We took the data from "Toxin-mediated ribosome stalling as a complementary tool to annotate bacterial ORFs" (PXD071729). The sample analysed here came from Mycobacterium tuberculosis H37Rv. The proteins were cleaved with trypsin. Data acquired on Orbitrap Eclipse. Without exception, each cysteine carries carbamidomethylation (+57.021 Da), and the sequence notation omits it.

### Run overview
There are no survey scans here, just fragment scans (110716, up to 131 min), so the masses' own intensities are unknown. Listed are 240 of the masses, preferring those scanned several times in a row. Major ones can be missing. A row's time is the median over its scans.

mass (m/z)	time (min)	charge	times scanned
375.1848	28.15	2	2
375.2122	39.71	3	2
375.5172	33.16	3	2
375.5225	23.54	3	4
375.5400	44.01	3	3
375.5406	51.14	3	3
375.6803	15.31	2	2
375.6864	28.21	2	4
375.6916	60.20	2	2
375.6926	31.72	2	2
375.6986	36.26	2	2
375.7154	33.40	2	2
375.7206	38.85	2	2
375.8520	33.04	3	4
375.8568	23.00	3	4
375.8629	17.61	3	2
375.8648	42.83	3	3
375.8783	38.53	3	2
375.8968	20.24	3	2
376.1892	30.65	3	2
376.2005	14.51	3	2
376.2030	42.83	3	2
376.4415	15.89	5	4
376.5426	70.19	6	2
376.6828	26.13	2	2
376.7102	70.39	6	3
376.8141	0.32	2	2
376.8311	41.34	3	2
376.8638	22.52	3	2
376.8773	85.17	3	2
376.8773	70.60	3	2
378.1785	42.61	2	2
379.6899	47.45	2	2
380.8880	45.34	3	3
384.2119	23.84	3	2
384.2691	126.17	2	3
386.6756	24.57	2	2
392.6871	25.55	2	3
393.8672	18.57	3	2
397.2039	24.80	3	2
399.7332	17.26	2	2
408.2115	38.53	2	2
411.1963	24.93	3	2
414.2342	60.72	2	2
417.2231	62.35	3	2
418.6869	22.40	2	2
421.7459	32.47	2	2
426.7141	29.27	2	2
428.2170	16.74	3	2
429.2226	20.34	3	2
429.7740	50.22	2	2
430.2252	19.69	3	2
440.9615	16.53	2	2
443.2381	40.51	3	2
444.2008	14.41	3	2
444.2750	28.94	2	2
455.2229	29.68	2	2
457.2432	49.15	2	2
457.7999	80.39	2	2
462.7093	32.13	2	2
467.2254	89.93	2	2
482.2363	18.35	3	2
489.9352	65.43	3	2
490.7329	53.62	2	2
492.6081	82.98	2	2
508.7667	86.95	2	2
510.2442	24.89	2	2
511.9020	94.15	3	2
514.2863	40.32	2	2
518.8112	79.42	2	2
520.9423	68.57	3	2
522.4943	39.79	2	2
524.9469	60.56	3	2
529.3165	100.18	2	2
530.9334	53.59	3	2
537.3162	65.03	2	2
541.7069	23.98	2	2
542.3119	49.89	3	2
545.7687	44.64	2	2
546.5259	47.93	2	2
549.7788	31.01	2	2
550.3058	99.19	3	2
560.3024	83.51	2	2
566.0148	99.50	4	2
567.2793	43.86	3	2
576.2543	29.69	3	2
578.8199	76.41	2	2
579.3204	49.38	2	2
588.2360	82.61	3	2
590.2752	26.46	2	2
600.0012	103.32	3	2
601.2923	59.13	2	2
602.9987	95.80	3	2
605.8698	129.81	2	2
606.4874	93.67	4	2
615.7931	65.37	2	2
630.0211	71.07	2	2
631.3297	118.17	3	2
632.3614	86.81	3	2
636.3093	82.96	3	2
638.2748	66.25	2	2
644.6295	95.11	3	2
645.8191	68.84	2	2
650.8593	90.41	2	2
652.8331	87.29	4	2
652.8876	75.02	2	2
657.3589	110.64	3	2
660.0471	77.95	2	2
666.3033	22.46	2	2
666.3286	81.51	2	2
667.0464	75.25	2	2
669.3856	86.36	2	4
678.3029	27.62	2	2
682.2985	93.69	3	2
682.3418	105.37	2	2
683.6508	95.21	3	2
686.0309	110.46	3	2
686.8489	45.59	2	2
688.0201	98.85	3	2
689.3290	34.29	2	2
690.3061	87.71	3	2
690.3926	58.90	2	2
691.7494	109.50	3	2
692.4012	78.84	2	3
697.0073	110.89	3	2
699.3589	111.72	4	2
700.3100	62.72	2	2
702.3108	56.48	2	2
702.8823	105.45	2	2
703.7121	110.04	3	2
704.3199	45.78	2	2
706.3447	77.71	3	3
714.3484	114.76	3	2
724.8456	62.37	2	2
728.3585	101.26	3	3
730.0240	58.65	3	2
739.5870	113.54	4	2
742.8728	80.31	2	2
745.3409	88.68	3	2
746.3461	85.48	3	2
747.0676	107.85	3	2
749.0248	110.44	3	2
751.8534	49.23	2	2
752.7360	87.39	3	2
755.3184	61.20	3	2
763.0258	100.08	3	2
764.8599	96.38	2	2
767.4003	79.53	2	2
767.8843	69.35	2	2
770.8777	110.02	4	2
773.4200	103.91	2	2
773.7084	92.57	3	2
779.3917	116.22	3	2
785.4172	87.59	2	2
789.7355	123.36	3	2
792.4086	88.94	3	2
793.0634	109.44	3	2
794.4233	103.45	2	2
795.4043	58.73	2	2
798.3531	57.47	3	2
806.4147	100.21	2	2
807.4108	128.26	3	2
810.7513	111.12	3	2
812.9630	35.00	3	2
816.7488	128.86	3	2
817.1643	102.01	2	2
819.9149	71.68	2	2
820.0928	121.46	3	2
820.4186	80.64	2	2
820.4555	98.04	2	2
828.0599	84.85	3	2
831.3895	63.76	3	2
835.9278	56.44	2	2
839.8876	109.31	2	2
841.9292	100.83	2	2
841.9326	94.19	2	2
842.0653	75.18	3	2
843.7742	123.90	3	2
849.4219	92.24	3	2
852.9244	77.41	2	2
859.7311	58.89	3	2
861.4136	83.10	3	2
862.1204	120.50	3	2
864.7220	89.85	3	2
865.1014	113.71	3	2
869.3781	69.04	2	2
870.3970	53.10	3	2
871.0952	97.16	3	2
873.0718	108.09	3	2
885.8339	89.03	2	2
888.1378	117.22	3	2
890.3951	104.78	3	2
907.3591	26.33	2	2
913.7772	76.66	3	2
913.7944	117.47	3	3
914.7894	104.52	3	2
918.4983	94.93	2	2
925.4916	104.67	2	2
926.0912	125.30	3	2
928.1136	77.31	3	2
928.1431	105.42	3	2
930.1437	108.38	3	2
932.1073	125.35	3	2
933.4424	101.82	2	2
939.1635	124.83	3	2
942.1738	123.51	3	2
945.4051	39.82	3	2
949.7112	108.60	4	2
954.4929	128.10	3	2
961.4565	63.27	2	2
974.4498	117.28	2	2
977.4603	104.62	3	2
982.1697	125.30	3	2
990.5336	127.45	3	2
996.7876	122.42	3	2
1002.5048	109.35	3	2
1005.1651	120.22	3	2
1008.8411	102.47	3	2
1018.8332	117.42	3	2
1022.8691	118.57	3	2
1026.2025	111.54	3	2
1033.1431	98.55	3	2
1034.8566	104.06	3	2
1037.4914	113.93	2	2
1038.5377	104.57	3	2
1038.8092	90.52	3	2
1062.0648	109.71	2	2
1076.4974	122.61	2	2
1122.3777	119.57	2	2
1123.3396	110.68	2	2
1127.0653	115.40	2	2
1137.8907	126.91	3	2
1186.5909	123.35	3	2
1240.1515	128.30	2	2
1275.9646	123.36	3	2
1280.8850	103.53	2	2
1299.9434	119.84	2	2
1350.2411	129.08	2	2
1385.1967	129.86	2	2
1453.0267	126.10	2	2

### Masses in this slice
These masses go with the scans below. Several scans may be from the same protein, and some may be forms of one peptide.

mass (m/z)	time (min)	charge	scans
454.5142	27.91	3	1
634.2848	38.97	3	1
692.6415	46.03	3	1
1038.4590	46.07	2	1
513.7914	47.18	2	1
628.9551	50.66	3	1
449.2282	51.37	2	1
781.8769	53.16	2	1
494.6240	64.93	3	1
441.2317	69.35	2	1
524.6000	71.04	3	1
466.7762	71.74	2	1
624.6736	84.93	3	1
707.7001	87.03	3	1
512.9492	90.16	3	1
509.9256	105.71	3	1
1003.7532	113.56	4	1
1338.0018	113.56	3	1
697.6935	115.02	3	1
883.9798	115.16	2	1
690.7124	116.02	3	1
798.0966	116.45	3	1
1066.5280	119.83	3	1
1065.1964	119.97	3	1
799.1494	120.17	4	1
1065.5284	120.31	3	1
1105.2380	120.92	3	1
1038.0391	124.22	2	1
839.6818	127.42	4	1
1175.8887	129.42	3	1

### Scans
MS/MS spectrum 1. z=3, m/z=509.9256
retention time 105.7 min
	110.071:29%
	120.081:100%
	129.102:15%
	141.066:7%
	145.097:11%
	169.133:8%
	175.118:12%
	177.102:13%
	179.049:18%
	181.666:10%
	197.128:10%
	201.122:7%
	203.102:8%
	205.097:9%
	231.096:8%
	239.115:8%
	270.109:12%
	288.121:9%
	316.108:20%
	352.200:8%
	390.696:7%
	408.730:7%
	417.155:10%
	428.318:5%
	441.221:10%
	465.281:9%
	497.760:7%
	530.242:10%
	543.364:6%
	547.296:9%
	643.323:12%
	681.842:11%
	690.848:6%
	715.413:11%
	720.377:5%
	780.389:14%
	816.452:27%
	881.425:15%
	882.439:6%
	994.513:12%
Plausible peptides:
* FGTEVLTHLLTHC | 99%
From: Conserved protein (dapE2, L7N684)
Assigned peaks: Imm-H = 110.071 | Imm-F = 120.081 | a2 = 177.102 | y1 = 179.049 | TE-CO internal = 203.102 | b2 = 205.097 | TE internal = 231.096 | TH internal = 239.115 | GTE-H2O internal = 270.109 | GTE internal = 288.121 | y2 = 316.108 | LTH internal = 352.200 | y6²⁺ = 390.696 | y3 = 417.155 | y7²⁺ = 441.221 | LTHL internal = 465.281 | y8²⁺ = 497.760 | y4 = 530.242 | y9²⁺ = 547.296 | y5 = 643.323 | y12-H2O²⁺ = 681.842 | y12²⁺ = 690.848 | y6 = 780.389 | y7 = 881.425 | y8 = 994.513

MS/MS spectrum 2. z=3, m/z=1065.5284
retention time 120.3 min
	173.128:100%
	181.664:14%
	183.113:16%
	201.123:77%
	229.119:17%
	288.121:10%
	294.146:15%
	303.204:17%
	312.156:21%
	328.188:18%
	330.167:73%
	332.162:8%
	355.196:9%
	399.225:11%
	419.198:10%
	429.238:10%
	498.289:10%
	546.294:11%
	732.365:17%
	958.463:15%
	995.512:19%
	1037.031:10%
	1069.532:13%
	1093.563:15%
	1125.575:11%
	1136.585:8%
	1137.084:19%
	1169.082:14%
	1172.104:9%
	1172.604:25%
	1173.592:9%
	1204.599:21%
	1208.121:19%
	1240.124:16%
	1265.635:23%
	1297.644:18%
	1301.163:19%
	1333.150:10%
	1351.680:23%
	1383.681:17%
Plausible peptides: none found

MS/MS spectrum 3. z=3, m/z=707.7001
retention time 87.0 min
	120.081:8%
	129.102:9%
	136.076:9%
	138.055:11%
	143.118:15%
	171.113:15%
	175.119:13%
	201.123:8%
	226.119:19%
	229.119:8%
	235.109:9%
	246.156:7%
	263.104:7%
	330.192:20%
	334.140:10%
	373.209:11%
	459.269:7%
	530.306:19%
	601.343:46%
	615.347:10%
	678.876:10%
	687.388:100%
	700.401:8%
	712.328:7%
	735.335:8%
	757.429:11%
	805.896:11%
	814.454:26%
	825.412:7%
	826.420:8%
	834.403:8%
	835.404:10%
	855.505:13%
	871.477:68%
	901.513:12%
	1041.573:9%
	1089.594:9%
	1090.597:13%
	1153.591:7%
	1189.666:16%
Plausible peptides:
* VAVELGNSAQEVVLSHDPEK | 60%
From: Phosphate-specific transport system accessory protein PhoU homolog 2 (phoU2, P9WI95), if the peptide is right
Assigned peaks: y1-H2O = 129.102 | a2 = 143.118 | b2 = 171.113 | y3 = 373.209 | y6 = 712.328 | y7 = 825.412
Probable co-eluting peptide: AM(ox)SSLGSSLGSSGLGGGVAANLGR [z=3] - y1 = 175.119 | y4 = 459.269 | y5 = 530.306 | y6 = 601.343 | y8 = 757.429 | y9 = 814.454 | y10 = 871.477 | y12 = 1041.573

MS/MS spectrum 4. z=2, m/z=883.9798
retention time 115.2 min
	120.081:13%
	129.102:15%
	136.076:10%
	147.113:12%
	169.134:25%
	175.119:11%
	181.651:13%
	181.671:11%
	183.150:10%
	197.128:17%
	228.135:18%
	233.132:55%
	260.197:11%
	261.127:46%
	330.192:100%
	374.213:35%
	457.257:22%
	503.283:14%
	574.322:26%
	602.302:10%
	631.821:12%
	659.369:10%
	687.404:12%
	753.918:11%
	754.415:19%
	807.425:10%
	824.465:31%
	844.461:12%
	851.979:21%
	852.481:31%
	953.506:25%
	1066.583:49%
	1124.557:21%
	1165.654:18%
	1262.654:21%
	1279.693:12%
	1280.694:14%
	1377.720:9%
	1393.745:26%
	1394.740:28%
Plausible peptides:
* M(ox)LLNNVLEHLAENLK | 99%
From: Conserved protein TB18.5 (TB18.5, L7N657)
Assigned peaks: y1-H2O = 129.102 | y1 = 147.113 | b2-CH4SO = 197.128 | LN internal = 228.135 | a2 = 233.132 | y2 = 260.197 | b2 = 261.127 | b3 = 374.213 | y4 = 503.283 | y5 = 574.322 | b5 = 602.302 | y6 = 687.404 | y13²⁺ = 753.918 | y13²⁺ iso1 = 754.415 | y7 = 824.465 | p-CH4SO²⁺ = 851.979 | p-CH4SO²⁺ iso1 = 852.481 | y8 = 953.506 | y9 = 1066.583 | y10 = 1165.654 | y11 = 1279.693 | y11 iso1 = 1280.694 | y12 = 1393.745 | y12 iso1 = 1394.740

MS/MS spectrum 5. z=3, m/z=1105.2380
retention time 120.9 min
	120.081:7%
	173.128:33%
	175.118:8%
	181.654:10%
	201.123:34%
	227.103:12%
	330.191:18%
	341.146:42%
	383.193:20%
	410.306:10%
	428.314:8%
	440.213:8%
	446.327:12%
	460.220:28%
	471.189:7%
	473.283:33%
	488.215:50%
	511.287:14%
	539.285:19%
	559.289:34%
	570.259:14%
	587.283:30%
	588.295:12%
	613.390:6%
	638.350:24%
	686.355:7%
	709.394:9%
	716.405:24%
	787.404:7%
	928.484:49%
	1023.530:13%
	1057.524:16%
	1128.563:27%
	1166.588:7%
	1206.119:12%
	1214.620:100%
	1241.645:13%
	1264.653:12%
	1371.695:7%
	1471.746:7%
Plausible peptides:
* TVVPENFVPGLDGVVAFTTEIAEPDKDGGALR | 90%
From: Putative citrate synthase 2 (citA, P9WPD3)
Assigned peaks: Imm-F = 120.081 | a2 = 173.128 | y1 = 175.118 | b2 = 201.123 | PE internal = 227.103 | PEN internal = 341.146 | PGLD internal = 383.193 | VPEN internal = 440.213 | y5 = 473.283 | PENF internal = 488.215 | PGLDGV internal = 539.285 | PENFV internal = 587.283 | y7 = 716.405 | b7 = 787.404 | y9 = 928.484 | y20²⁺ = 1023.530 | y10 = 1057.524 | y11 = 1128.563 | y24²⁺ = 1214.620 | y12 = 1241.645 | y14 = 1471.746

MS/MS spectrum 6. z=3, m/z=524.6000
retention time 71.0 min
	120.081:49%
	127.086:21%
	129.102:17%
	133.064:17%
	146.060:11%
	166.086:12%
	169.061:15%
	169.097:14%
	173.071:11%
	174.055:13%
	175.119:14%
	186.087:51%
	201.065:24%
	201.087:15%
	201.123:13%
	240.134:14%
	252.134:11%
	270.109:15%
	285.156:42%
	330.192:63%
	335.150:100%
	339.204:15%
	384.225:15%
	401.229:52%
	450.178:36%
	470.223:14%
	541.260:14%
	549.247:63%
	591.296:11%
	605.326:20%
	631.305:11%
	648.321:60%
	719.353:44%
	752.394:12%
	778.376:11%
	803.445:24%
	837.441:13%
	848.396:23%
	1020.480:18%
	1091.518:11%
Plausible peptides:
* ANVVPATAEAVVDCR | 99%
From: Conserved protein (dapE2, L7N684)
Assigned peaks: b2-NH3 = 169.061 | PA internal = 169.097 | y1 = 175.119 | b2 = 186.087 | AE internal = 201.087 | b3 = 285.156 | y2 = 335.150 | b4 = 384.225 | y3 = 450.178 | PATAE internal = 470.223 | PATAEA internal = 541.260 | y4 = 549.247 | y5 = 648.321 | y6 = 719.353 | y7 = 848.396 | y9 = 1020.480 | y10 = 1091.518

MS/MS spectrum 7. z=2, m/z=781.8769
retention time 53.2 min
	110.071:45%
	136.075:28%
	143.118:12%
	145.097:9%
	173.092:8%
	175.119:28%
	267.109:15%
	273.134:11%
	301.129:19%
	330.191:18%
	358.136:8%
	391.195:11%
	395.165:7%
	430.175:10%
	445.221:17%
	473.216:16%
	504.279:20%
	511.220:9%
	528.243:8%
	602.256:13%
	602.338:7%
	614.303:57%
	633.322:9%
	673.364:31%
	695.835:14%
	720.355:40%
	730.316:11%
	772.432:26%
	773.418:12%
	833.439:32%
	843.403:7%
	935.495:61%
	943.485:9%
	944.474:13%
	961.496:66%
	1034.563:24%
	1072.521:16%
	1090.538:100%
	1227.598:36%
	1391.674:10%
Plausible peptides:
* TAYHEQLSELSER | 99%
From: Phosphate-specific transport system accessory protein PhoU homolog 2 (phoU2, P9WI95)
Assigned peaks: Imm-H = 110.071 | Imm-Y = 136.075 | a2 = 145.097 | b2 = 173.092 | y1 = 175.119 | HE internal = 267.109 | YH-CO internal = 273.134 | YH internal = 301.129 | y3 = 391.195 | YHE internal = 430.175 | a4 = 445.221 | b4 = 473.216 | y4 = 504.279 | b5 = 602.256 | y10²⁺ = 614.303 | y5 = 633.322 | y11²⁺ = 695.835 | y6 = 720.355 | b6 = 730.316 | y7 = 833.439 | b7 = 843.403 | y8-H2O = 943.485 | y8-NH3 = 944.474 | y8 = 961.496 | y9-H2O = 1072.521 | y9 = 1090.538 | y10 = 1227.598

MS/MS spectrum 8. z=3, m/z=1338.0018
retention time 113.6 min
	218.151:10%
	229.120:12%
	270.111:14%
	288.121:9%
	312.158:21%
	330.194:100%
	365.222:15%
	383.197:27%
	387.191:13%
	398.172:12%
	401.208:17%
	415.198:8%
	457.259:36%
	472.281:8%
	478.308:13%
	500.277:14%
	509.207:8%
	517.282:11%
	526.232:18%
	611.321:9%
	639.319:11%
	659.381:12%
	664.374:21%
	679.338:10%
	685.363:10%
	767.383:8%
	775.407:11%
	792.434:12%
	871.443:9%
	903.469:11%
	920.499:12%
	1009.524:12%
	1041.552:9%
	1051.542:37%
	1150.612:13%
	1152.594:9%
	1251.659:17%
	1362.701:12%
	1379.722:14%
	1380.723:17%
Plausible peptides:
* LDTAVQGIEGTYIHAVYYPGENQIQTVMQQGELFAK | 90%
From: Conserved protein TB18.5 (TB18.5, L7N657)
Assigned peaks: y2 = 218.151 | b2 = 229.120 | DTA-H2O internal = 270.111 | DTA internal = 288.121 | b3-H2O = 312.158 | y3 = 365.222 | b4-H2O = 383.197 | DTAV internal = 387.191 | PGEN internal = 398.172 | b4 = 401.208 | a5 = 472.281 | y4 = 478.308 | b5 = 500.277 | PGENQ internal = 526.232 | b6-NH3 = 611.321 | PGENQI internal = 639.319 | y6 = 664.374 | b7 = 685.363 | y7-NH3 = 775.407 | y7 = 792.434 | y8-NH3 = 903.469 | y8 = 920.499 | y18²⁺ = 1009.524 | y9 = 1051.542 | y10 = 1150.612 | y11 = 1251.659 | y12-NH3 = 1362.701 | y12 = 1379.722 | y12 iso1 = 1380.723

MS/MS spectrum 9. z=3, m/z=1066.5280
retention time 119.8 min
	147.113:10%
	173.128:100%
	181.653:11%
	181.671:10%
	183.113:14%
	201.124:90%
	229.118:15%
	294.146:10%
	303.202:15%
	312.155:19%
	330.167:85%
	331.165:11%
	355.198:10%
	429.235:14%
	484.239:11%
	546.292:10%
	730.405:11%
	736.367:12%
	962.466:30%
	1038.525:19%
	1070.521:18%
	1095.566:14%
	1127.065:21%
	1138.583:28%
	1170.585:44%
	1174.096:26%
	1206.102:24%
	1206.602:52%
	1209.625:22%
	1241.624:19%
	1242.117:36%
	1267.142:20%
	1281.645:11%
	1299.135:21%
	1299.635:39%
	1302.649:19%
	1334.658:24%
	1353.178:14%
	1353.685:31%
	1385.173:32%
Plausible peptides:
* TVEVTADAASIM(ox)AIVADIERYPEW(kyn)NEGVK | 90%
From: Conserved protein TB18.5 (TB18.5, L7N657)
Assigned peaks: y1 = 147.113 | a2 = 173.128 | b2-H2O = 183.113 | b2 = 201.124 | VE internal = 229.118 | y3 = 303.202 | b3-H2O = 312.155 | b3 = 330.167 | b4 = 429.235 | y5 = 546.292 | y6 = 736.367 | y8 = 962.466 | y18-CH4SO²⁺ = 1038.525 | y18²⁺ = 1070.521 | y19²⁺ = 1127.065 | y20-CH4SO²⁺ = 1138.583 | y20²⁺ = 1170.585 | y21-CH4SO²⁺ = 1174.096 | y21²⁺ = 1206.102 | y21²⁺ iso1 = 1206.602 | y22-CH4SO²⁺ = 1209.625 | y22²⁺ = 1241.624 | y22²⁺ iso1 = 1242.117 | y23-CH4SO²⁺ = 1267.142 | y10 = 1281.645 | y23²⁺ = 1299.135 | y23²⁺ iso1 = 1299.635 | y24-CH4SO²⁺ = 1302.649 | y24²⁺ = 1334.658 | y25-CH4SO²⁺ = 1353.178 | y25-CH4SO²⁺ iso1 = 1353.685 | y25²⁺ = 1385.173

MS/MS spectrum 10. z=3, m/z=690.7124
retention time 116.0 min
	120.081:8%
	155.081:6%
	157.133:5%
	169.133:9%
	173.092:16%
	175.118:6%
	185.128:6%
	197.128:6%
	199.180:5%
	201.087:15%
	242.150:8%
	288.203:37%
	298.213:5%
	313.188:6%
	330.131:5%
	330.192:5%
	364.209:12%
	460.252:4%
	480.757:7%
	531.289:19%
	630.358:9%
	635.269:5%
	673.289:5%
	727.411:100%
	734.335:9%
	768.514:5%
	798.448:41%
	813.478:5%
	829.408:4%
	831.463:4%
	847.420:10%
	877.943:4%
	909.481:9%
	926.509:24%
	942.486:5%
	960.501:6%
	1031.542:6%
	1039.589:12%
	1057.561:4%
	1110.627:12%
Plausible peptides:
* AEESAFVLLALQAPVAGDLR | 99%
From: Phosphate-specific transport system accessory protein PhoU homolog 2 (phoU2, P9WI95)
Assigned peaks: Imm-F = 120.081 | LA-CO internal = 157.133 | PV-CO internal = 169.133 | a2 = 173.092 | y1 = 175.118 | LA internal = 185.128 | PV internal = 197.128 | b2 = 201.087 | LQ internal = 242.150 | y2 = 288.203 | LLA internal = 298.213 | ALQ internal = 313.188 | b3 = 330.131 | y7²⁺ = 364.209 | y4 = 460.252 | y5 = 531.289 | y6 = 630.358 | b6 = 635.269 | y7 = 727.411 | b7 = 734.335 | y8 = 798.448 | b8-H2O = 829.408 | b8 = 847.420 | y9-NH3 = 909.481 | y9 = 926.509 | b9-H2O = 942.486 | b9 = 960.501 | b10 = 1031.542 | y10 = 1039.589 | y11 = 1110.627

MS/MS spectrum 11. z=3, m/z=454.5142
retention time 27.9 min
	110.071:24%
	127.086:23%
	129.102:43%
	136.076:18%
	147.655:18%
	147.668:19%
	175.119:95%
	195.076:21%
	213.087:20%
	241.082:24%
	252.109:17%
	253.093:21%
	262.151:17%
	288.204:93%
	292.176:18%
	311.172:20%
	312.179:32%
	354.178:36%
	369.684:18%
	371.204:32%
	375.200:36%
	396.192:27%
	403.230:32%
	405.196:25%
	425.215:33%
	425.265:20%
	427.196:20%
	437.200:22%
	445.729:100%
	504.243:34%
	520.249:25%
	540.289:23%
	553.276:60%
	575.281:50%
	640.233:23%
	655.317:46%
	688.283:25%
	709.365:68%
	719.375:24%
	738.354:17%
Plausible peptides:
* EEDDAM(ox)DDLHR | 99%
From: Phosphate-specific transport system accessory protein PhoU homolog 2 (phoU2, P9WI95)
Assigned peaks: Imm-H = 110.071 | y1 = 175.119 | b2-H2O = 241.082 | y2 = 312.179 | y3 = 425.265 | y7²⁺ = 437.200 | y4 = 540.289 | y5 = 655.317 | y6-CH4SO = 738.354

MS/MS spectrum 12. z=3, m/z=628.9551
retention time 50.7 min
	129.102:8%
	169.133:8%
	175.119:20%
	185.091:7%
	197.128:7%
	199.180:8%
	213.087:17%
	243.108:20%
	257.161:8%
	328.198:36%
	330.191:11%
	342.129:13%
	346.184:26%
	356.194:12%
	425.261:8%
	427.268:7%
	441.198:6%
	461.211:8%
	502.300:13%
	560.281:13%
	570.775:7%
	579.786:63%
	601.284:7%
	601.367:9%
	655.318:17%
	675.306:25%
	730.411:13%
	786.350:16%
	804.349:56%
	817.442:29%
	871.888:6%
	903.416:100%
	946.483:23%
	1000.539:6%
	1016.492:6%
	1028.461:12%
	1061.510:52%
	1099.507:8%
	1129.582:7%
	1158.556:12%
Against scan 11, this peptide measures about 523.32 Da heavier. The peaks in common include that scan's y1, y3 and y5.
Plausible peptides:
* AAQIREEDDAMDDLHR | 90%
From: Phosphate-specific transport system accessory protein PhoU homolog 2 (phoU2, P9WI95)
Assigned peaks: y1 = 175.119 | y3 = 425.261 | y5 = 655.318 | y6 = 786.350 | y14²⁺ = 871.888 | b9 = 1028.461 | b10 = 1099.507

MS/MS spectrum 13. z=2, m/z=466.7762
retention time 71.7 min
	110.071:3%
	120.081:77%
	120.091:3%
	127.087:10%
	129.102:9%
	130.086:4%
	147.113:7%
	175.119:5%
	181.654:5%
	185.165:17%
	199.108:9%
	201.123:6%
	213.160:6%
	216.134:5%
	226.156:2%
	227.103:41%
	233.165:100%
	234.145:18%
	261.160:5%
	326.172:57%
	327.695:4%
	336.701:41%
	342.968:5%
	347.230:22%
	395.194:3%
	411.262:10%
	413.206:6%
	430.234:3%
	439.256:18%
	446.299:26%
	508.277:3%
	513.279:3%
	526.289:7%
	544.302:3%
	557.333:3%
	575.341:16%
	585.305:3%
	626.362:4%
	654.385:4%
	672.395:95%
Plausible peptides:
* FIPEVLSK | 99%
From: Ribulose-phosphate 3-epimerase (rpe, P9WI51)
Assigned peaks: Imm-F = 120.081 | y1-H2O = 129.102 | y1-NH3 = 130.086 | y1 = 147.113 | VL-CO internal = 185.165 | PE-CO internal = 199.108 | LS internal = 201.123 | VL internal = 213.160 | y2-H2O = 216.134 | PE internal = 227.103 | a2 = 233.165 | y2 = 234.145 | b2 = 261.160 | PEV internal = 326.172 | y6-H2O²⁺ = 327.695 | y6²⁺ = 336.701 | y3 = 347.230 | IPEV internal = 439.256 | y4 = 446.299 | PEVLS internal = 526.289 | y5-H2O = 557.333 | y5 = 575.341 | y6-H2O = 654.385 | y6 = 672.395

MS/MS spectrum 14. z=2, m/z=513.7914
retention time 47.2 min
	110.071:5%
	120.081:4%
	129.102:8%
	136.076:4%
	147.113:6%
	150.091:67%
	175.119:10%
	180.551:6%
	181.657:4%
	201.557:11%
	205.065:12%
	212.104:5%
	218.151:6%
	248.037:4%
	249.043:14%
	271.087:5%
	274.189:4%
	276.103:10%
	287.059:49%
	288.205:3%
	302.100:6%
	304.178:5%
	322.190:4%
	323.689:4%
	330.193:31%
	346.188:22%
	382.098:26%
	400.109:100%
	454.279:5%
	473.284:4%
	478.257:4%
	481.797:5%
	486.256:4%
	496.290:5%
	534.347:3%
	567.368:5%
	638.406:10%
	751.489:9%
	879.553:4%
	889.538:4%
Plausible peptides:
* M(ox)GALALHVAK | 85%
From: Phosphate-specific transport system accessory protein PhoU homolog 2 (phoU2, P9WI95)
Assigned peaks: Imm-H = 110.071 | y1-H2O = 129.102 | y1 = 147.113 | b2 = 205.065 | b3-CH4SO = 212.104 | y2 = 218.151 | b3 = 276.103 | y4 = 454.279 | p-CH4SO²⁺ = 481.797 | y5 = 567.368 | y6 = 638.406 | y7 = 751.489 | y9 = 879.553

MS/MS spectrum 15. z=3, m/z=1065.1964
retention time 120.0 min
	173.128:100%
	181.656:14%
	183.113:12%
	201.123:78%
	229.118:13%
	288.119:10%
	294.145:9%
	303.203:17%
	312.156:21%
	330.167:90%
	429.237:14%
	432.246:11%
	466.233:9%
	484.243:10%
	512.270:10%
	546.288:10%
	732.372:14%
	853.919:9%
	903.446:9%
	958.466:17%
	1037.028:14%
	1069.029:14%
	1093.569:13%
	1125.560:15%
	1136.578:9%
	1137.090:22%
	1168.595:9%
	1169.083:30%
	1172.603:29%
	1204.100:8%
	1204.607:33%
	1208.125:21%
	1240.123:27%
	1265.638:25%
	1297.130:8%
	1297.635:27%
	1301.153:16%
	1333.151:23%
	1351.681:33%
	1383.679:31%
Relative to scan 9, this peptide measures about 3.99 Da lighter. The peaks in common include that scan's b2, b3, b4, y3 and y5. Shifted by that mass, divided by the ion's charge: that scan's y6 to 732.372, y8 to 958.466, y20²⁺ to 1168.595, y21²⁺ to 1204.100, y23²⁺ to 1297.130.
Plausible peptides:
* TVEVTADAASIM(ox)AIVADIERYPEWNEGVK | 90%
From: Conserved protein TB18.5 (TB18.5, L7N657)
Assigned peaks: a2 = 173.128 | b2-H2O = 183.113 | b2 = 201.123 | VE internal = 229.118 | TAD internal = 288.119 | y3 = 303.203 | b3-H2O = 312.156 | b3 = 330.167 | b4 = 429.237 | y4 = 432.246 | b5-H2O = 512.270 | y5 = 546.288 | y6 = 732.372 | y8 = 958.466 | b20²⁺ = 1037.028 | y20²⁺ = 1168.595 | y21²⁺ = 1204.100 | y23²⁺ = 1297.130

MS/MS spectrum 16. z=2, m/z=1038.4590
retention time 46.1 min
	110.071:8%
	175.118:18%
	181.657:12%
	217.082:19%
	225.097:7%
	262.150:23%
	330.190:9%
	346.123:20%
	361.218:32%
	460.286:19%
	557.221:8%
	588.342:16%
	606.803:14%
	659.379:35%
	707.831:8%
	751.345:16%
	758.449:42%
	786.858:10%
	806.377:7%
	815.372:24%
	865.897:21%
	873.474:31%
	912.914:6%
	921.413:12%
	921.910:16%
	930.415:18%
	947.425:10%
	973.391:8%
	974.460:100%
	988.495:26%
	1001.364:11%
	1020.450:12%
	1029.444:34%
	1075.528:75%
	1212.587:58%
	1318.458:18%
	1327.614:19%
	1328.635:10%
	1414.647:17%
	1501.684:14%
Plausible peptides:
* TDETGASSDHSDDVAQVVSR | 99%
From: Conserved protein (dapE2, L7N684)
Assigned peaks: Imm-H = 110.071 | y1 = 175.118 | b2 = 217.082 | HS internal = 225.097 | y2 = 262.150 | b3 = 346.123 | y3 = 361.218 | y4 = 460.286 | b6-H2O = 557.221 | y5 = 588.342 | y11²⁺ = 606.803 | y6 = 659.379 | y13²⁺ = 707.831 | y14²⁺ = 751.345 | y7 = 758.449 | y15²⁺ = 786.858 | y16-H2O²⁺ = 806.377 | y16²⁺ = 815.372 | y17²⁺ = 865.897 | y8 = 873.474 | y18-H2O²⁺ = 921.413 | y18-NH3²⁺ = 921.910 | y18²⁺ = 930.415 | y9 = 988.495 | b10 = 1001.364 | p-H2O²⁺ = 1029.444 | y10 = 1075.528 | y11 = 1212.587 | b13 = 1318.458 | y12 = 1327.614 | y13 = 1414.647 | y14 = 1501.684

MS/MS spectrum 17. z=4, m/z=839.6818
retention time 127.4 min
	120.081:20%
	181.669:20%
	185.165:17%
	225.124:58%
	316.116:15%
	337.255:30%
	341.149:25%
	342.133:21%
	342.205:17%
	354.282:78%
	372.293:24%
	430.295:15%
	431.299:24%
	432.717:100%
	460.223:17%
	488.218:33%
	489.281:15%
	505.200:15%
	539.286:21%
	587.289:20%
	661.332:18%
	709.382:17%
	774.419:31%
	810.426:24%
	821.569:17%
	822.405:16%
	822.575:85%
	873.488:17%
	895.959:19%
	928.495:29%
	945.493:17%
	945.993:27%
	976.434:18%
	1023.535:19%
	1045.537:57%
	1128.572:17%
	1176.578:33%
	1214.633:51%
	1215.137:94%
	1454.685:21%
Relative to scan 5, this peptide measures about 42.01 Da heavier. Recurring here: scan 5's y11, y20²⁺ and y24²⁺.
Plausible peptides:
* (ac)-TVVPENFVPGLDGVVAFTTEIAEPDKDGGALR | 60%
From: Putative citrate synthase 2 (citA, P9WPD3), if the peptide is right
Assigned peaks: Imm-F = 120.081 | b2-H2O = 225.124 | PEN internal = 341.149 | EPD internal = 342.133 | b3 = 342.205 | PENF internal = 488.218 | PGLDGV internal = 539.286 | PENFV internal = 587.289 | y17²⁺ = 895.959 | y18²⁺ = 945.493 | y18²⁺ iso1 = 945.993 | y20²⁺ = 1023.535 | y11 = 1128.572 | y24²⁺ = 1214.633 | y24²⁺ iso1 = 1215.137

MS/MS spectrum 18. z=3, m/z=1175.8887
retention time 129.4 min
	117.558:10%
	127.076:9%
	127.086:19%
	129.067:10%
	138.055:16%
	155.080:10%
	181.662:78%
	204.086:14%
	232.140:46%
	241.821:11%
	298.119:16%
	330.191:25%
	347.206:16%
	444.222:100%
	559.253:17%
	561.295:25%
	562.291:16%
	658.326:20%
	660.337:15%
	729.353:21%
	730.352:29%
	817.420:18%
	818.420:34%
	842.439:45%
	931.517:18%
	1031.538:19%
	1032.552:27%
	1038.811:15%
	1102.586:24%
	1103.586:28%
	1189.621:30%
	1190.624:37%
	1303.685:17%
Plausible peptides:
* EWVSDLPSYETTFDGDLVAAMNAAVLAVDPDGR selected as M+1 | 55%
From: Conserved protein (dapE2, L7N684), if the peptide is right
Assigned peaks: y2 = 232.140 | b2-H2O = 298.119 | y4 = 444.222 | y5 = 559.253 | y6 = 658.326 | y7 = 729.353 | b6 = 730.352 | y8 = 842.439

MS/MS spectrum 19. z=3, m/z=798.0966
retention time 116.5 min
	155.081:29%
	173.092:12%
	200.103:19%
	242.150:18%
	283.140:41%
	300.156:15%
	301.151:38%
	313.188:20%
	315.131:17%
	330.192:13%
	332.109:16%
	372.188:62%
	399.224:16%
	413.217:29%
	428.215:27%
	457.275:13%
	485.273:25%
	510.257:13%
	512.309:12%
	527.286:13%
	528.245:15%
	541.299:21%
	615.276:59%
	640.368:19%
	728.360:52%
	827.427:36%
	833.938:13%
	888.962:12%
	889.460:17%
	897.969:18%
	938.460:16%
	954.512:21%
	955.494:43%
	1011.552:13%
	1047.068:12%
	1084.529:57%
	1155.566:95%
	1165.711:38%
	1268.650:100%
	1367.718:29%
Plausible peptides:
* ATQALLQADLVLAEQVISDHEK | 99%
From: Phosphate-specific transport system accessory protein PhoU homolog 2 (phoU2, P9WI95)
Assigned peaks: b2-H2O = 155.081 | b2 = 173.092 | QA internal = 200.103 | LQ internal = 242.150 | b3-H2O = 283.140 | ADL internal = 300.156 | b3 = 301.151 | QAL internal = 313.188 | QAD internal = 315.131 | b4 = 372.188 | ADLV internal = 399.224 | y3 = 413.217 | LQAD internal = 428.215 | a5 = 457.275 | b5 = 485.273 | y4 = 528.245 | y5 = 615.276 | y6 = 728.360 | y7 = 827.427 | y15²⁺ = 833.938 | y16-H2O²⁺ = 888.962 | y16-NH3²⁺ = 889.460 | y16²⁺ = 897.969 | y8-NH3 = 938.460 | y17²⁺ = 954.512 | y8 = 955.494 | y9 = 1084.529 | y10 = 1155.566 | y11 = 1268.650 | y12 = 1367.718

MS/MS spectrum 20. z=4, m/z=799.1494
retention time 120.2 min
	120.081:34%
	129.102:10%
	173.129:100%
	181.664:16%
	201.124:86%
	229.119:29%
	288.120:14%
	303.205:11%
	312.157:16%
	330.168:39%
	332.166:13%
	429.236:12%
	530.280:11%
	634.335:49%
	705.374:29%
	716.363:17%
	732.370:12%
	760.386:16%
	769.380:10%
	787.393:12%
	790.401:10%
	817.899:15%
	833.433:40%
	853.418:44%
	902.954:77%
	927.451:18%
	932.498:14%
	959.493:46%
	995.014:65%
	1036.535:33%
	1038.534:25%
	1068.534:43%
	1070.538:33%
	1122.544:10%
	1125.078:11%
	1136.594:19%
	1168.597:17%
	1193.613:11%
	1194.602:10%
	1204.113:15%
The same neutral mass as scan 15, at another charge and at about the same time. The peaks in common include that scan's b2, b3, b4, y3, y6, y20²⁺ and y21²⁺.
Plausible peptides:
* TVEVTADAASIM(ox)AIVADIERYPEWNEGVK | 99%
From: Conserved protein TB18.5 (TB18.5, L7N657)
Assigned peaks: y1-H2O = 129.102 | a2 = 173.129 | b2 = 201.124 | TAD internal = 288.120 | y3 = 303.205 | b3-H2O = 312.157 | b3 = 330.168 | IM(ox)A internal = 332.166 | b4 = 429.236 | b5 = 530.280 | y6 = 732.370 | y12²⁺ = 760.386 | b8-H2O = 769.380 | b8 = 787.393 | y13²⁺ = 817.899 | y14²⁺ = 853.418 | y15²⁺ = 902.954 | b10-H2O = 927.451 | y16²⁺ = 959.493 | y17²⁺ = 995.014 | y18-CH4SO²⁺ = 1036.535 | y18²⁺ = 1068.534 | y19²⁺ = 1125.078 | y20²⁺ = 1168.597 | y21²⁺ = 1204.113
Probable co-eluting peptide: DLAPELAGFWTGGFVQAPFNTR [z=3] - b2 = 229.119 | y5 = 634.335 | y6 = 705.374 | y7 = 833.433 | y8 = 932.498 | y10 = 1136.594 | y11 = 1193.613

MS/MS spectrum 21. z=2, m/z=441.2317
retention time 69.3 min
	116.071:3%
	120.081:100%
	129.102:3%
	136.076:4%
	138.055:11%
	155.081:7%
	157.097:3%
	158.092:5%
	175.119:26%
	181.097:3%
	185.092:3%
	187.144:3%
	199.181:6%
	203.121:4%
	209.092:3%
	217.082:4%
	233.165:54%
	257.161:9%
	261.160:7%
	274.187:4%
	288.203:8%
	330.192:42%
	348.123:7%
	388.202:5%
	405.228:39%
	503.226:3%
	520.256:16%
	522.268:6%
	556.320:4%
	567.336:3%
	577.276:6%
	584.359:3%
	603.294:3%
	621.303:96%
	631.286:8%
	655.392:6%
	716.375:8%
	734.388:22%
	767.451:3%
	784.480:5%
Plausible peptides:
* FLTDMVR | 99%
From: Uncharacterized oxidoreductase Rv2298 (Rv2298, P9WQA7)
Assigned peaks: Imm-F = 120.081 | y1-NH3 = 158.092 | y1 = 175.119 | TD internal = 217.082 | a2 = 233.165 | y2-NH3 = 257.161 | b2 = 261.160 | y2 = 274.187 | TDM internal = 348.123 | y3-NH3 = 388.202 | y3 = 405.228 | y4-NH3 = 503.226 | y4 = 520.256 | y5-H2O = 603.294 | y5 = 621.303 | y6-H2O = 716.375 | y6 = 734.388

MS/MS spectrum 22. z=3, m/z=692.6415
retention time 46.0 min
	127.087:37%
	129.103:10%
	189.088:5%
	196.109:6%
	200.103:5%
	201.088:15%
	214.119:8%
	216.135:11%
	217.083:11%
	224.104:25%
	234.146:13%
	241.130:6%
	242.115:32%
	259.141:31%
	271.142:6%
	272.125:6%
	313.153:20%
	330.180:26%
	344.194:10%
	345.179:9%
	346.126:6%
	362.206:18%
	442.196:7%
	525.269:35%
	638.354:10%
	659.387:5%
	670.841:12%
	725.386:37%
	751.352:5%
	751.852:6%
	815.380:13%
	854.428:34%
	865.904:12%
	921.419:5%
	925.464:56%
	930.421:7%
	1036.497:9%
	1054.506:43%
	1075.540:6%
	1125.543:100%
The same neutral mass as scan 16, in a different charge state and at about the same time. The peaks in common include scan 16's b2, b3, y6, y10, y14²⁺, y16²⁺, y17²⁺ and y18²⁺.
Plausible peptides:
* TDETGASSDHSDDVAQVVSR | 90%
From: Conserved protein (dapE2, L7N684)
Assigned peaks: a2 = 189.088 | b2 = 217.083 | y3-NH3 = 344.194 | b3 = 346.126 | y6 = 659.387 | y14²⁺ = 751.352 | y14²⁺ iso1 = 751.852 | y16²⁺ = 815.380 | y17²⁺ = 865.904 | y18-H2O²⁺ = 921.419 | y18²⁺ = 930.421 | y10 = 1075.540

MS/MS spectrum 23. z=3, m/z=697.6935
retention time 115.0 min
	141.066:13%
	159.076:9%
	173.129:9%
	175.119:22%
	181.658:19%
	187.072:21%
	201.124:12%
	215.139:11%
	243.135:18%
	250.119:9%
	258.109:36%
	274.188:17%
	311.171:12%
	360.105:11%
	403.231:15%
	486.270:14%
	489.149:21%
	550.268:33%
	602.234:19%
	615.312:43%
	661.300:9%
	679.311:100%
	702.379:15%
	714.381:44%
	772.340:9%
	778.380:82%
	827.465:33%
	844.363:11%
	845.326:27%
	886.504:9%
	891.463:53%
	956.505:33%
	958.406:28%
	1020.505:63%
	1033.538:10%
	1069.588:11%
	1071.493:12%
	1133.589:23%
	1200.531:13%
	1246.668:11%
Plausible peptides:
* TVEVTADAASIM(ox)AIVADIER | 90%
From: Conserved protein TB18.5 (TB18.5, L7N657)
Assigned peaks: a2 = 173.129 | y1 = 175.119 | b2 = 201.124 | y6 = 702.379 | y8 = 886.504 | y9 = 1033.538
Probable co-eluting peptide: ADAVDDEELLELVEM(ox)EVR [z=3] - b2 = 187.072 | b3 = 258.109 | y2 = 274.188 | y3 = 403.231 | y4 = 550.268 | y5 = 679.311 | y6 = 778.380 | y7 = 891.463 | b9 = 958.406 | y8 = 1020.505 | b10 = 1071.493 | y9 = 1133.589 | b11 = 1200.531 | y10 = 1246.668

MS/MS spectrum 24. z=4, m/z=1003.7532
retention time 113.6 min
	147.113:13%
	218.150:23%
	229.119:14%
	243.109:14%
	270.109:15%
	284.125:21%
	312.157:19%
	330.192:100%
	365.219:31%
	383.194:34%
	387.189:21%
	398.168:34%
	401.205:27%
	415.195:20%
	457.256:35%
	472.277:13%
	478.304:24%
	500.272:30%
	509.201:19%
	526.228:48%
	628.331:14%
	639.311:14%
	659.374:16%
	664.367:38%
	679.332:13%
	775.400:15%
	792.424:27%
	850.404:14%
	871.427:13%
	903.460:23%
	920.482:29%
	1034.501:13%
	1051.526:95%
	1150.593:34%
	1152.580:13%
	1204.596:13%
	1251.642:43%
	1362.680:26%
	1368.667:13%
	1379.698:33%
Same neutral mass as scan 8, in a different charge state and at about the same time. Shared peaks include scan 8's y4, y6, y7, y8, y9, y10, y11 and y12.
Plausible peptides:
* LDTAVQGIEGTYIHAVYYPGENQIQTVMQQGELFAK | 90%
From: Conserved protein TB18.5 (TB18.5, L7N657)
Assigned peaks: y1 = 147.113 | y2 = 218.150 | b2 = 229.119 | NQ internal = 243.109 | PGE internal = 284.125 | b3-H2O = 312.157 | y3 = 365.219 | b4-H2O = 383.194 | DTAV internal = 387.189 | PGEN internal = 398.168 | b4 = 401.205 | a5 = 472.277 | y4 = 478.304 | b5 = 500.272 | PGENQ internal = 526.228 | b6 = 628.331 | PGENQI internal = 639.311 | y6 = 664.367 | y7-NH3 = 775.400 | y7 = 792.424 | y8-NH3 = 903.460 | y8 = 920.482 | y9-NH3 = 1034.501 | y9 = 1051.526 | y10 = 1150.593 | y32³⁺ = 1204.596 | y11 = 1251.642 | y12-NH3 = 1362.680 | y12 = 1379.698

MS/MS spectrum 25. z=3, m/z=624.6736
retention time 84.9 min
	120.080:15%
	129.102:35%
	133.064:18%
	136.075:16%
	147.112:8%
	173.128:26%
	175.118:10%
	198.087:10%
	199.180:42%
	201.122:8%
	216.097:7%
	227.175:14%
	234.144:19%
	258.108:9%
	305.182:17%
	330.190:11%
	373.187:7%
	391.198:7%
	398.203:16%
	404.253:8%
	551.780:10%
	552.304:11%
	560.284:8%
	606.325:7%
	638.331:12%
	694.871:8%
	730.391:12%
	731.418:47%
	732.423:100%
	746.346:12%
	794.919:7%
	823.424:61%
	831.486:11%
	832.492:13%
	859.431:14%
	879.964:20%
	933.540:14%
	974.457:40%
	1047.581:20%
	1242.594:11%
Plausible peptides:
* ILGEALGDDRTEVVVASK | 99%
From: Uncharacterized oxidoreductase Rv2298 (Rv2298, P9WQA7)
Assigned peaks: y1-H2O = 129.102 | y1 = 147.112 | a2 = 199.180 | b2 = 227.175 | y2 = 234.144 | GEA internal = 258.108 | y3 = 305.182 | y4 = 404.253 | y10²⁺ = 552.304 | y12²⁺ = 638.331 | y13²⁺ = 694.871 | y14²⁺ = 730.391 | y15²⁺ = 794.919 | y16²⁺ = 823.424 | y17²⁺ = 879.964
Probable co-eluting peptide: FKDLGEEHFK [z=2] - b3 = 391.198 | y4 = 560.284 | y6 = 746.346 | y7 = 859.431 | y8 = 974.457

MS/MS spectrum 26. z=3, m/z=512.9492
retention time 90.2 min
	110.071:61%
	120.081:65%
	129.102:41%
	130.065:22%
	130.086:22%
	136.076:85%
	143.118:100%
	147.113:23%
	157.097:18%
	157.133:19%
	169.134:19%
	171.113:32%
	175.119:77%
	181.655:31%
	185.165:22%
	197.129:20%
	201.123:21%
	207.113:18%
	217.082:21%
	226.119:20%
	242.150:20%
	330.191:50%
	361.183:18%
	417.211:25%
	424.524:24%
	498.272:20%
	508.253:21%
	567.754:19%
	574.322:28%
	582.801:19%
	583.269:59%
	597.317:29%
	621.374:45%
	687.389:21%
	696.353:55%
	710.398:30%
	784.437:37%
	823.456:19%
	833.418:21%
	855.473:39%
Plausible peptides: no reliable match

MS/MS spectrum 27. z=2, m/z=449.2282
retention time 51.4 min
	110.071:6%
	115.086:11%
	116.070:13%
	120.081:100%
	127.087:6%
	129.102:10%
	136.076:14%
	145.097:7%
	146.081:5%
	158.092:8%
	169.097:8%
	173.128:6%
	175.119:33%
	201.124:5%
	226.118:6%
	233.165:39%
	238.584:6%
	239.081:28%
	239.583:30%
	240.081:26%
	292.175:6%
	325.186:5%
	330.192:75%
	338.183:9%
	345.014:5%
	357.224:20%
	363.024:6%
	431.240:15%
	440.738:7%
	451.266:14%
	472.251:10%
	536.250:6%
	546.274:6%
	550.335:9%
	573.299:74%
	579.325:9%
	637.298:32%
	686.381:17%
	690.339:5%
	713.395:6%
Compared with scan 21, the neutral mass is about 15.99 Da heavier. The peaks in common include scan 21's y1. Moved by the same mass: that scan's y4 to 536.250, y5 to 637.298.
Plausible peptides:
* FLTDM(ox)VR | 99%
From: Uncharacterized oxidoreductase Rv2298 (Rv2298, P9WQA7)
Assigned peaks: Imm-F = 120.081 | y1-NH3 = 158.092 | y1 = 175.119 | a2 = 233.165 | y3-CH4SO = 357.224 | y4-CH4SO = 472.251 | y4 = 536.250 | y5-CH4SO = 573.299 | y5 = 637.298 | y6-CH4SO = 686.381

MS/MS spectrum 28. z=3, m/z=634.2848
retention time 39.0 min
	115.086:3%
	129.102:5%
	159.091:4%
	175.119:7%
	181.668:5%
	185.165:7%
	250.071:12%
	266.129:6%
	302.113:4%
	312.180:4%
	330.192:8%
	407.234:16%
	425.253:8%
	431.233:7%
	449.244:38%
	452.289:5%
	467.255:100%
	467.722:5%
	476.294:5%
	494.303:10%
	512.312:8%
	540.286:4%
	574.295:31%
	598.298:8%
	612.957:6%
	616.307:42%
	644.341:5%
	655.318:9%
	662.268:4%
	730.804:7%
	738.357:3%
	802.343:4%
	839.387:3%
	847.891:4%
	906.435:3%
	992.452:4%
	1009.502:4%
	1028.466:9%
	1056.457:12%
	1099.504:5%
Compared with scan 12, the neutral mass is about 15.99 Da heavier. The peaks in common include scan 12's b9, b10, y1 and y5.
Plausible peptides:
* AAQIREEDDAM(ox)DDLHR | 90%
From: Phosphate-specific transport system accessory protein PhoU homolog 2 (phoU2, P9WI95)
Assigned peaks: a2 = 115.086 | y1 = 175.119 | y2 = 312.180 | y4 = 540.286 | p-CH4SO³⁺ = 612.957 | y5 = 655.318 | y6-CH4SO = 738.357 | b9 = 1028.466 | b10 = 1099.504

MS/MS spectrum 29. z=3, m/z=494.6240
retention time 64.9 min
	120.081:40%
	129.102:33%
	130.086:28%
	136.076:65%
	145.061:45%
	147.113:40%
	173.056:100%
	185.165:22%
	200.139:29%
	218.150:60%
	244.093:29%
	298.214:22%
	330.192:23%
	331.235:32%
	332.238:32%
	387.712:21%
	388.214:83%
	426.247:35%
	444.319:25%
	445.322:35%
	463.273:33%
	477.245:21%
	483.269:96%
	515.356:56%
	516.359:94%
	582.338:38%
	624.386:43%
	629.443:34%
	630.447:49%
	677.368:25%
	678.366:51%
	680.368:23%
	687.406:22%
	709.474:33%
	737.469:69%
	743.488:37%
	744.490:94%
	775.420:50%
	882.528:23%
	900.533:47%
Plausible peptides:
* LVRPSAIYVGPGPR | 90%
From: Putative citrate synthase 2 (citA, P9WPD3)
Assigned peaks: Imm-Y = 136.076 | a2 = 185.165 | y4 = 426.247 | y5 = 483.269 | y6 = 582.338 | b6 = 624.386 | a7 = 709.474 | b7 = 737.469 | b8-H2O = 882.528 | b8 = 900.533
Probable co-eluting peptide: DGANIALIAK [z=2] - y1 = 147.113 | b2 = 173.056 | y2 = 218.150 | b3 = 244.093 | y3 = 331.235 | y4 = 444.319 | y5 = 515.356

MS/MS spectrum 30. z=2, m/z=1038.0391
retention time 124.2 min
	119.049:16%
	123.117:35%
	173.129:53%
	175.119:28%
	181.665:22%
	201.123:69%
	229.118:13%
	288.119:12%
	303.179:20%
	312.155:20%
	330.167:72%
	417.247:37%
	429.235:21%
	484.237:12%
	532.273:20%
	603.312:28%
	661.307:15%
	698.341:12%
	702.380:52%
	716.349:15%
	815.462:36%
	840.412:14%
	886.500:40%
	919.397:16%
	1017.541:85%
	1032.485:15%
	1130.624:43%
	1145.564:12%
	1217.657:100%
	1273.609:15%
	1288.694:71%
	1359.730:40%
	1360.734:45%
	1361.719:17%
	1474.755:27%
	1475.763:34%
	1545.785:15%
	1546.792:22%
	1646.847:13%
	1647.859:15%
Relative to scan 23, this peptide measures about 16.00 Da lighter. Recurring here: that scan's b2, y1, y6 and y8. Shifted by that mass: scan 23's y9 to 1017.541.
Plausible peptides:
* TVEVTADAASIMAIVADIER | 99%
From: Conserved protein TB18.5 (TB18.5, L7N657)
Assigned peaks: a2 = 173.129 | y1 = 175.119 | b2 = 201.123 | VE internal = 229.118 | TAD internal = 288.119 | b3-H2O = 312.155 | b3 = 330.167 | y3 = 417.247 | b4 = 429.235 | y4 = 532.273 | y5 = 603.312 | b7-H2O = 698.341 | y6 = 702.380 | b7 = 716.349 | y7 = 815.462 | b9-H2O = 840.412 | y8 = 886.500 | y9 = 1017.541 | y10 = 1130.624 | y11 = 1217.657 | y12 = 1288.694 | y13 = 1359.730 | y13 iso1 = 1360.734 | y14 = 1474.755 | y14 iso1 = 1475.763 | y15 = 1545.785 | y15 iso1 = 1546.792 | y16 = 1646.847 | y16 iso1 = 1647.859

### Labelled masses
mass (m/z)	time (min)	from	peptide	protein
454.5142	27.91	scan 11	EEDDAM(ox)DDLHR	phoU2
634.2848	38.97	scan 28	AAQIREEDDAM(ox)DDLHR	phoU2
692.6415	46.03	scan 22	TDETGASSDHSDDVAQVVSR	dapE2
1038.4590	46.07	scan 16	TDETGASSDHSDDVAQVVSR	dapE2
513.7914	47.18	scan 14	M(ox)GALALHVAK	phoU2
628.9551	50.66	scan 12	AAQIREEDDAMDDLHR	phoU2
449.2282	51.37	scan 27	FLTDM(ox)VR	Rv2298
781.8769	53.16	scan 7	TAYHEQLSELSER	phoU2
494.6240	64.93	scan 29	LVRPSAIYVGPGPR	citA
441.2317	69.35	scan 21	FLTDMVR	Rv2298
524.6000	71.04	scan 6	ANVVPATAEAVVDCR	dapE2
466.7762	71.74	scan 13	FIPEVLSK	rpe
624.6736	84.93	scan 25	ILGEALGDDRTEVVVASK	Rv2298
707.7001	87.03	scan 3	VAVELGNSAQEVVLSHDPEK (uncertain)	phoU2, if the peptide is right
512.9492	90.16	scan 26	unassigned	-
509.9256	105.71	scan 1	FGTEVLTHLLTHC	dapE2
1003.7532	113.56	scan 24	LDTAVQGIEGTYIHAVYYPGENQIQTVMQQGELFAK	TB18.5
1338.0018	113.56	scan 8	LDTAVQGIEGTYIHAVYYPGENQIQTVMQQGELFAK	TB18.5
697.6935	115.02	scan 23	TVEVTADAASIM(ox)AIVADIER	TB18.5
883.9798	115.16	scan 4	M(ox)LLNNVLEHLAENLK	TB18.5
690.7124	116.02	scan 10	AEESAFVLLALQAPVAGDLR	phoU2
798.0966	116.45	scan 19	ATQALLQADLVLAEQVISDHEK	phoU2
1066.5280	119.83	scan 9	TVEVTADAASIM(ox)AIVADIERYPEW(kyn)NEGVK	TB18.5
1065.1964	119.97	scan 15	TVEVTADAASIM(ox)AIVADIERYPEWNEGVK	TB18.5
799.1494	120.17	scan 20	TVEVTADAASIM(ox)AIVADIERYPEWNEGVK	TB18.5
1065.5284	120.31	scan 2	unassigned	-
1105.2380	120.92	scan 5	TVVPENFVPGLDGVVAFTTEIAEPDKDGGALR	citA
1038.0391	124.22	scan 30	TVEVTADAASIMAIVADIER	TB18.5
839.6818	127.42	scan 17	(ac)-TVVPENFVPGLDGVVAFTTEIAEPDKDGGALR (uncertain)	citA, if the peptide is right
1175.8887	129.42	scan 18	EWVSDLPSYETTFDGDLVAAMNAAVLAVDPDGR selected as M+1 (uncertain)	dapE2, if the peptide is right

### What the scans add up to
- Scans 1, 6, 16 and 22: 3 peptides of Conserved protein (dapE2, L7N684). These scans cover residues 2-21, 312-326 and 436-448 of its 448 residues. Scan 18 may belong here too.
- Scans 4, 8, 9, 15, 20, 23, 24 and 30: 4 peptides of Conserved protein TB18.5 (TB18.5, L7N657). These scans cover residues 22-50, 68-103 and 138-152 of its 161 residues.
- Scans 5 and 29: 2 peptides of Putative citrate synthase 2 (citA, P9WPD3). These scans cover residues 2-33 and 345-358 of its 373 residues. Scan 17 may belong here too.
- Scans 7, 10, 11, 12, 14, 19 and 28: 6 peptides of Phosphate-specific transport system accessory protein PhoU homolog 2 (phoU2, P9WI95). These scans cover residues 3-15, 30-51, 59-78, 93-102 and 147-162 of its 213 residues. Scan 3 may belong here too.
- Scans 21, 25 and 27: 2 peptides of Uncharacterized oxidoreductase Rv2298 (Rv2298, P9WQA7). These scans cover residues 67-84 and 311-317 of its 323 residues.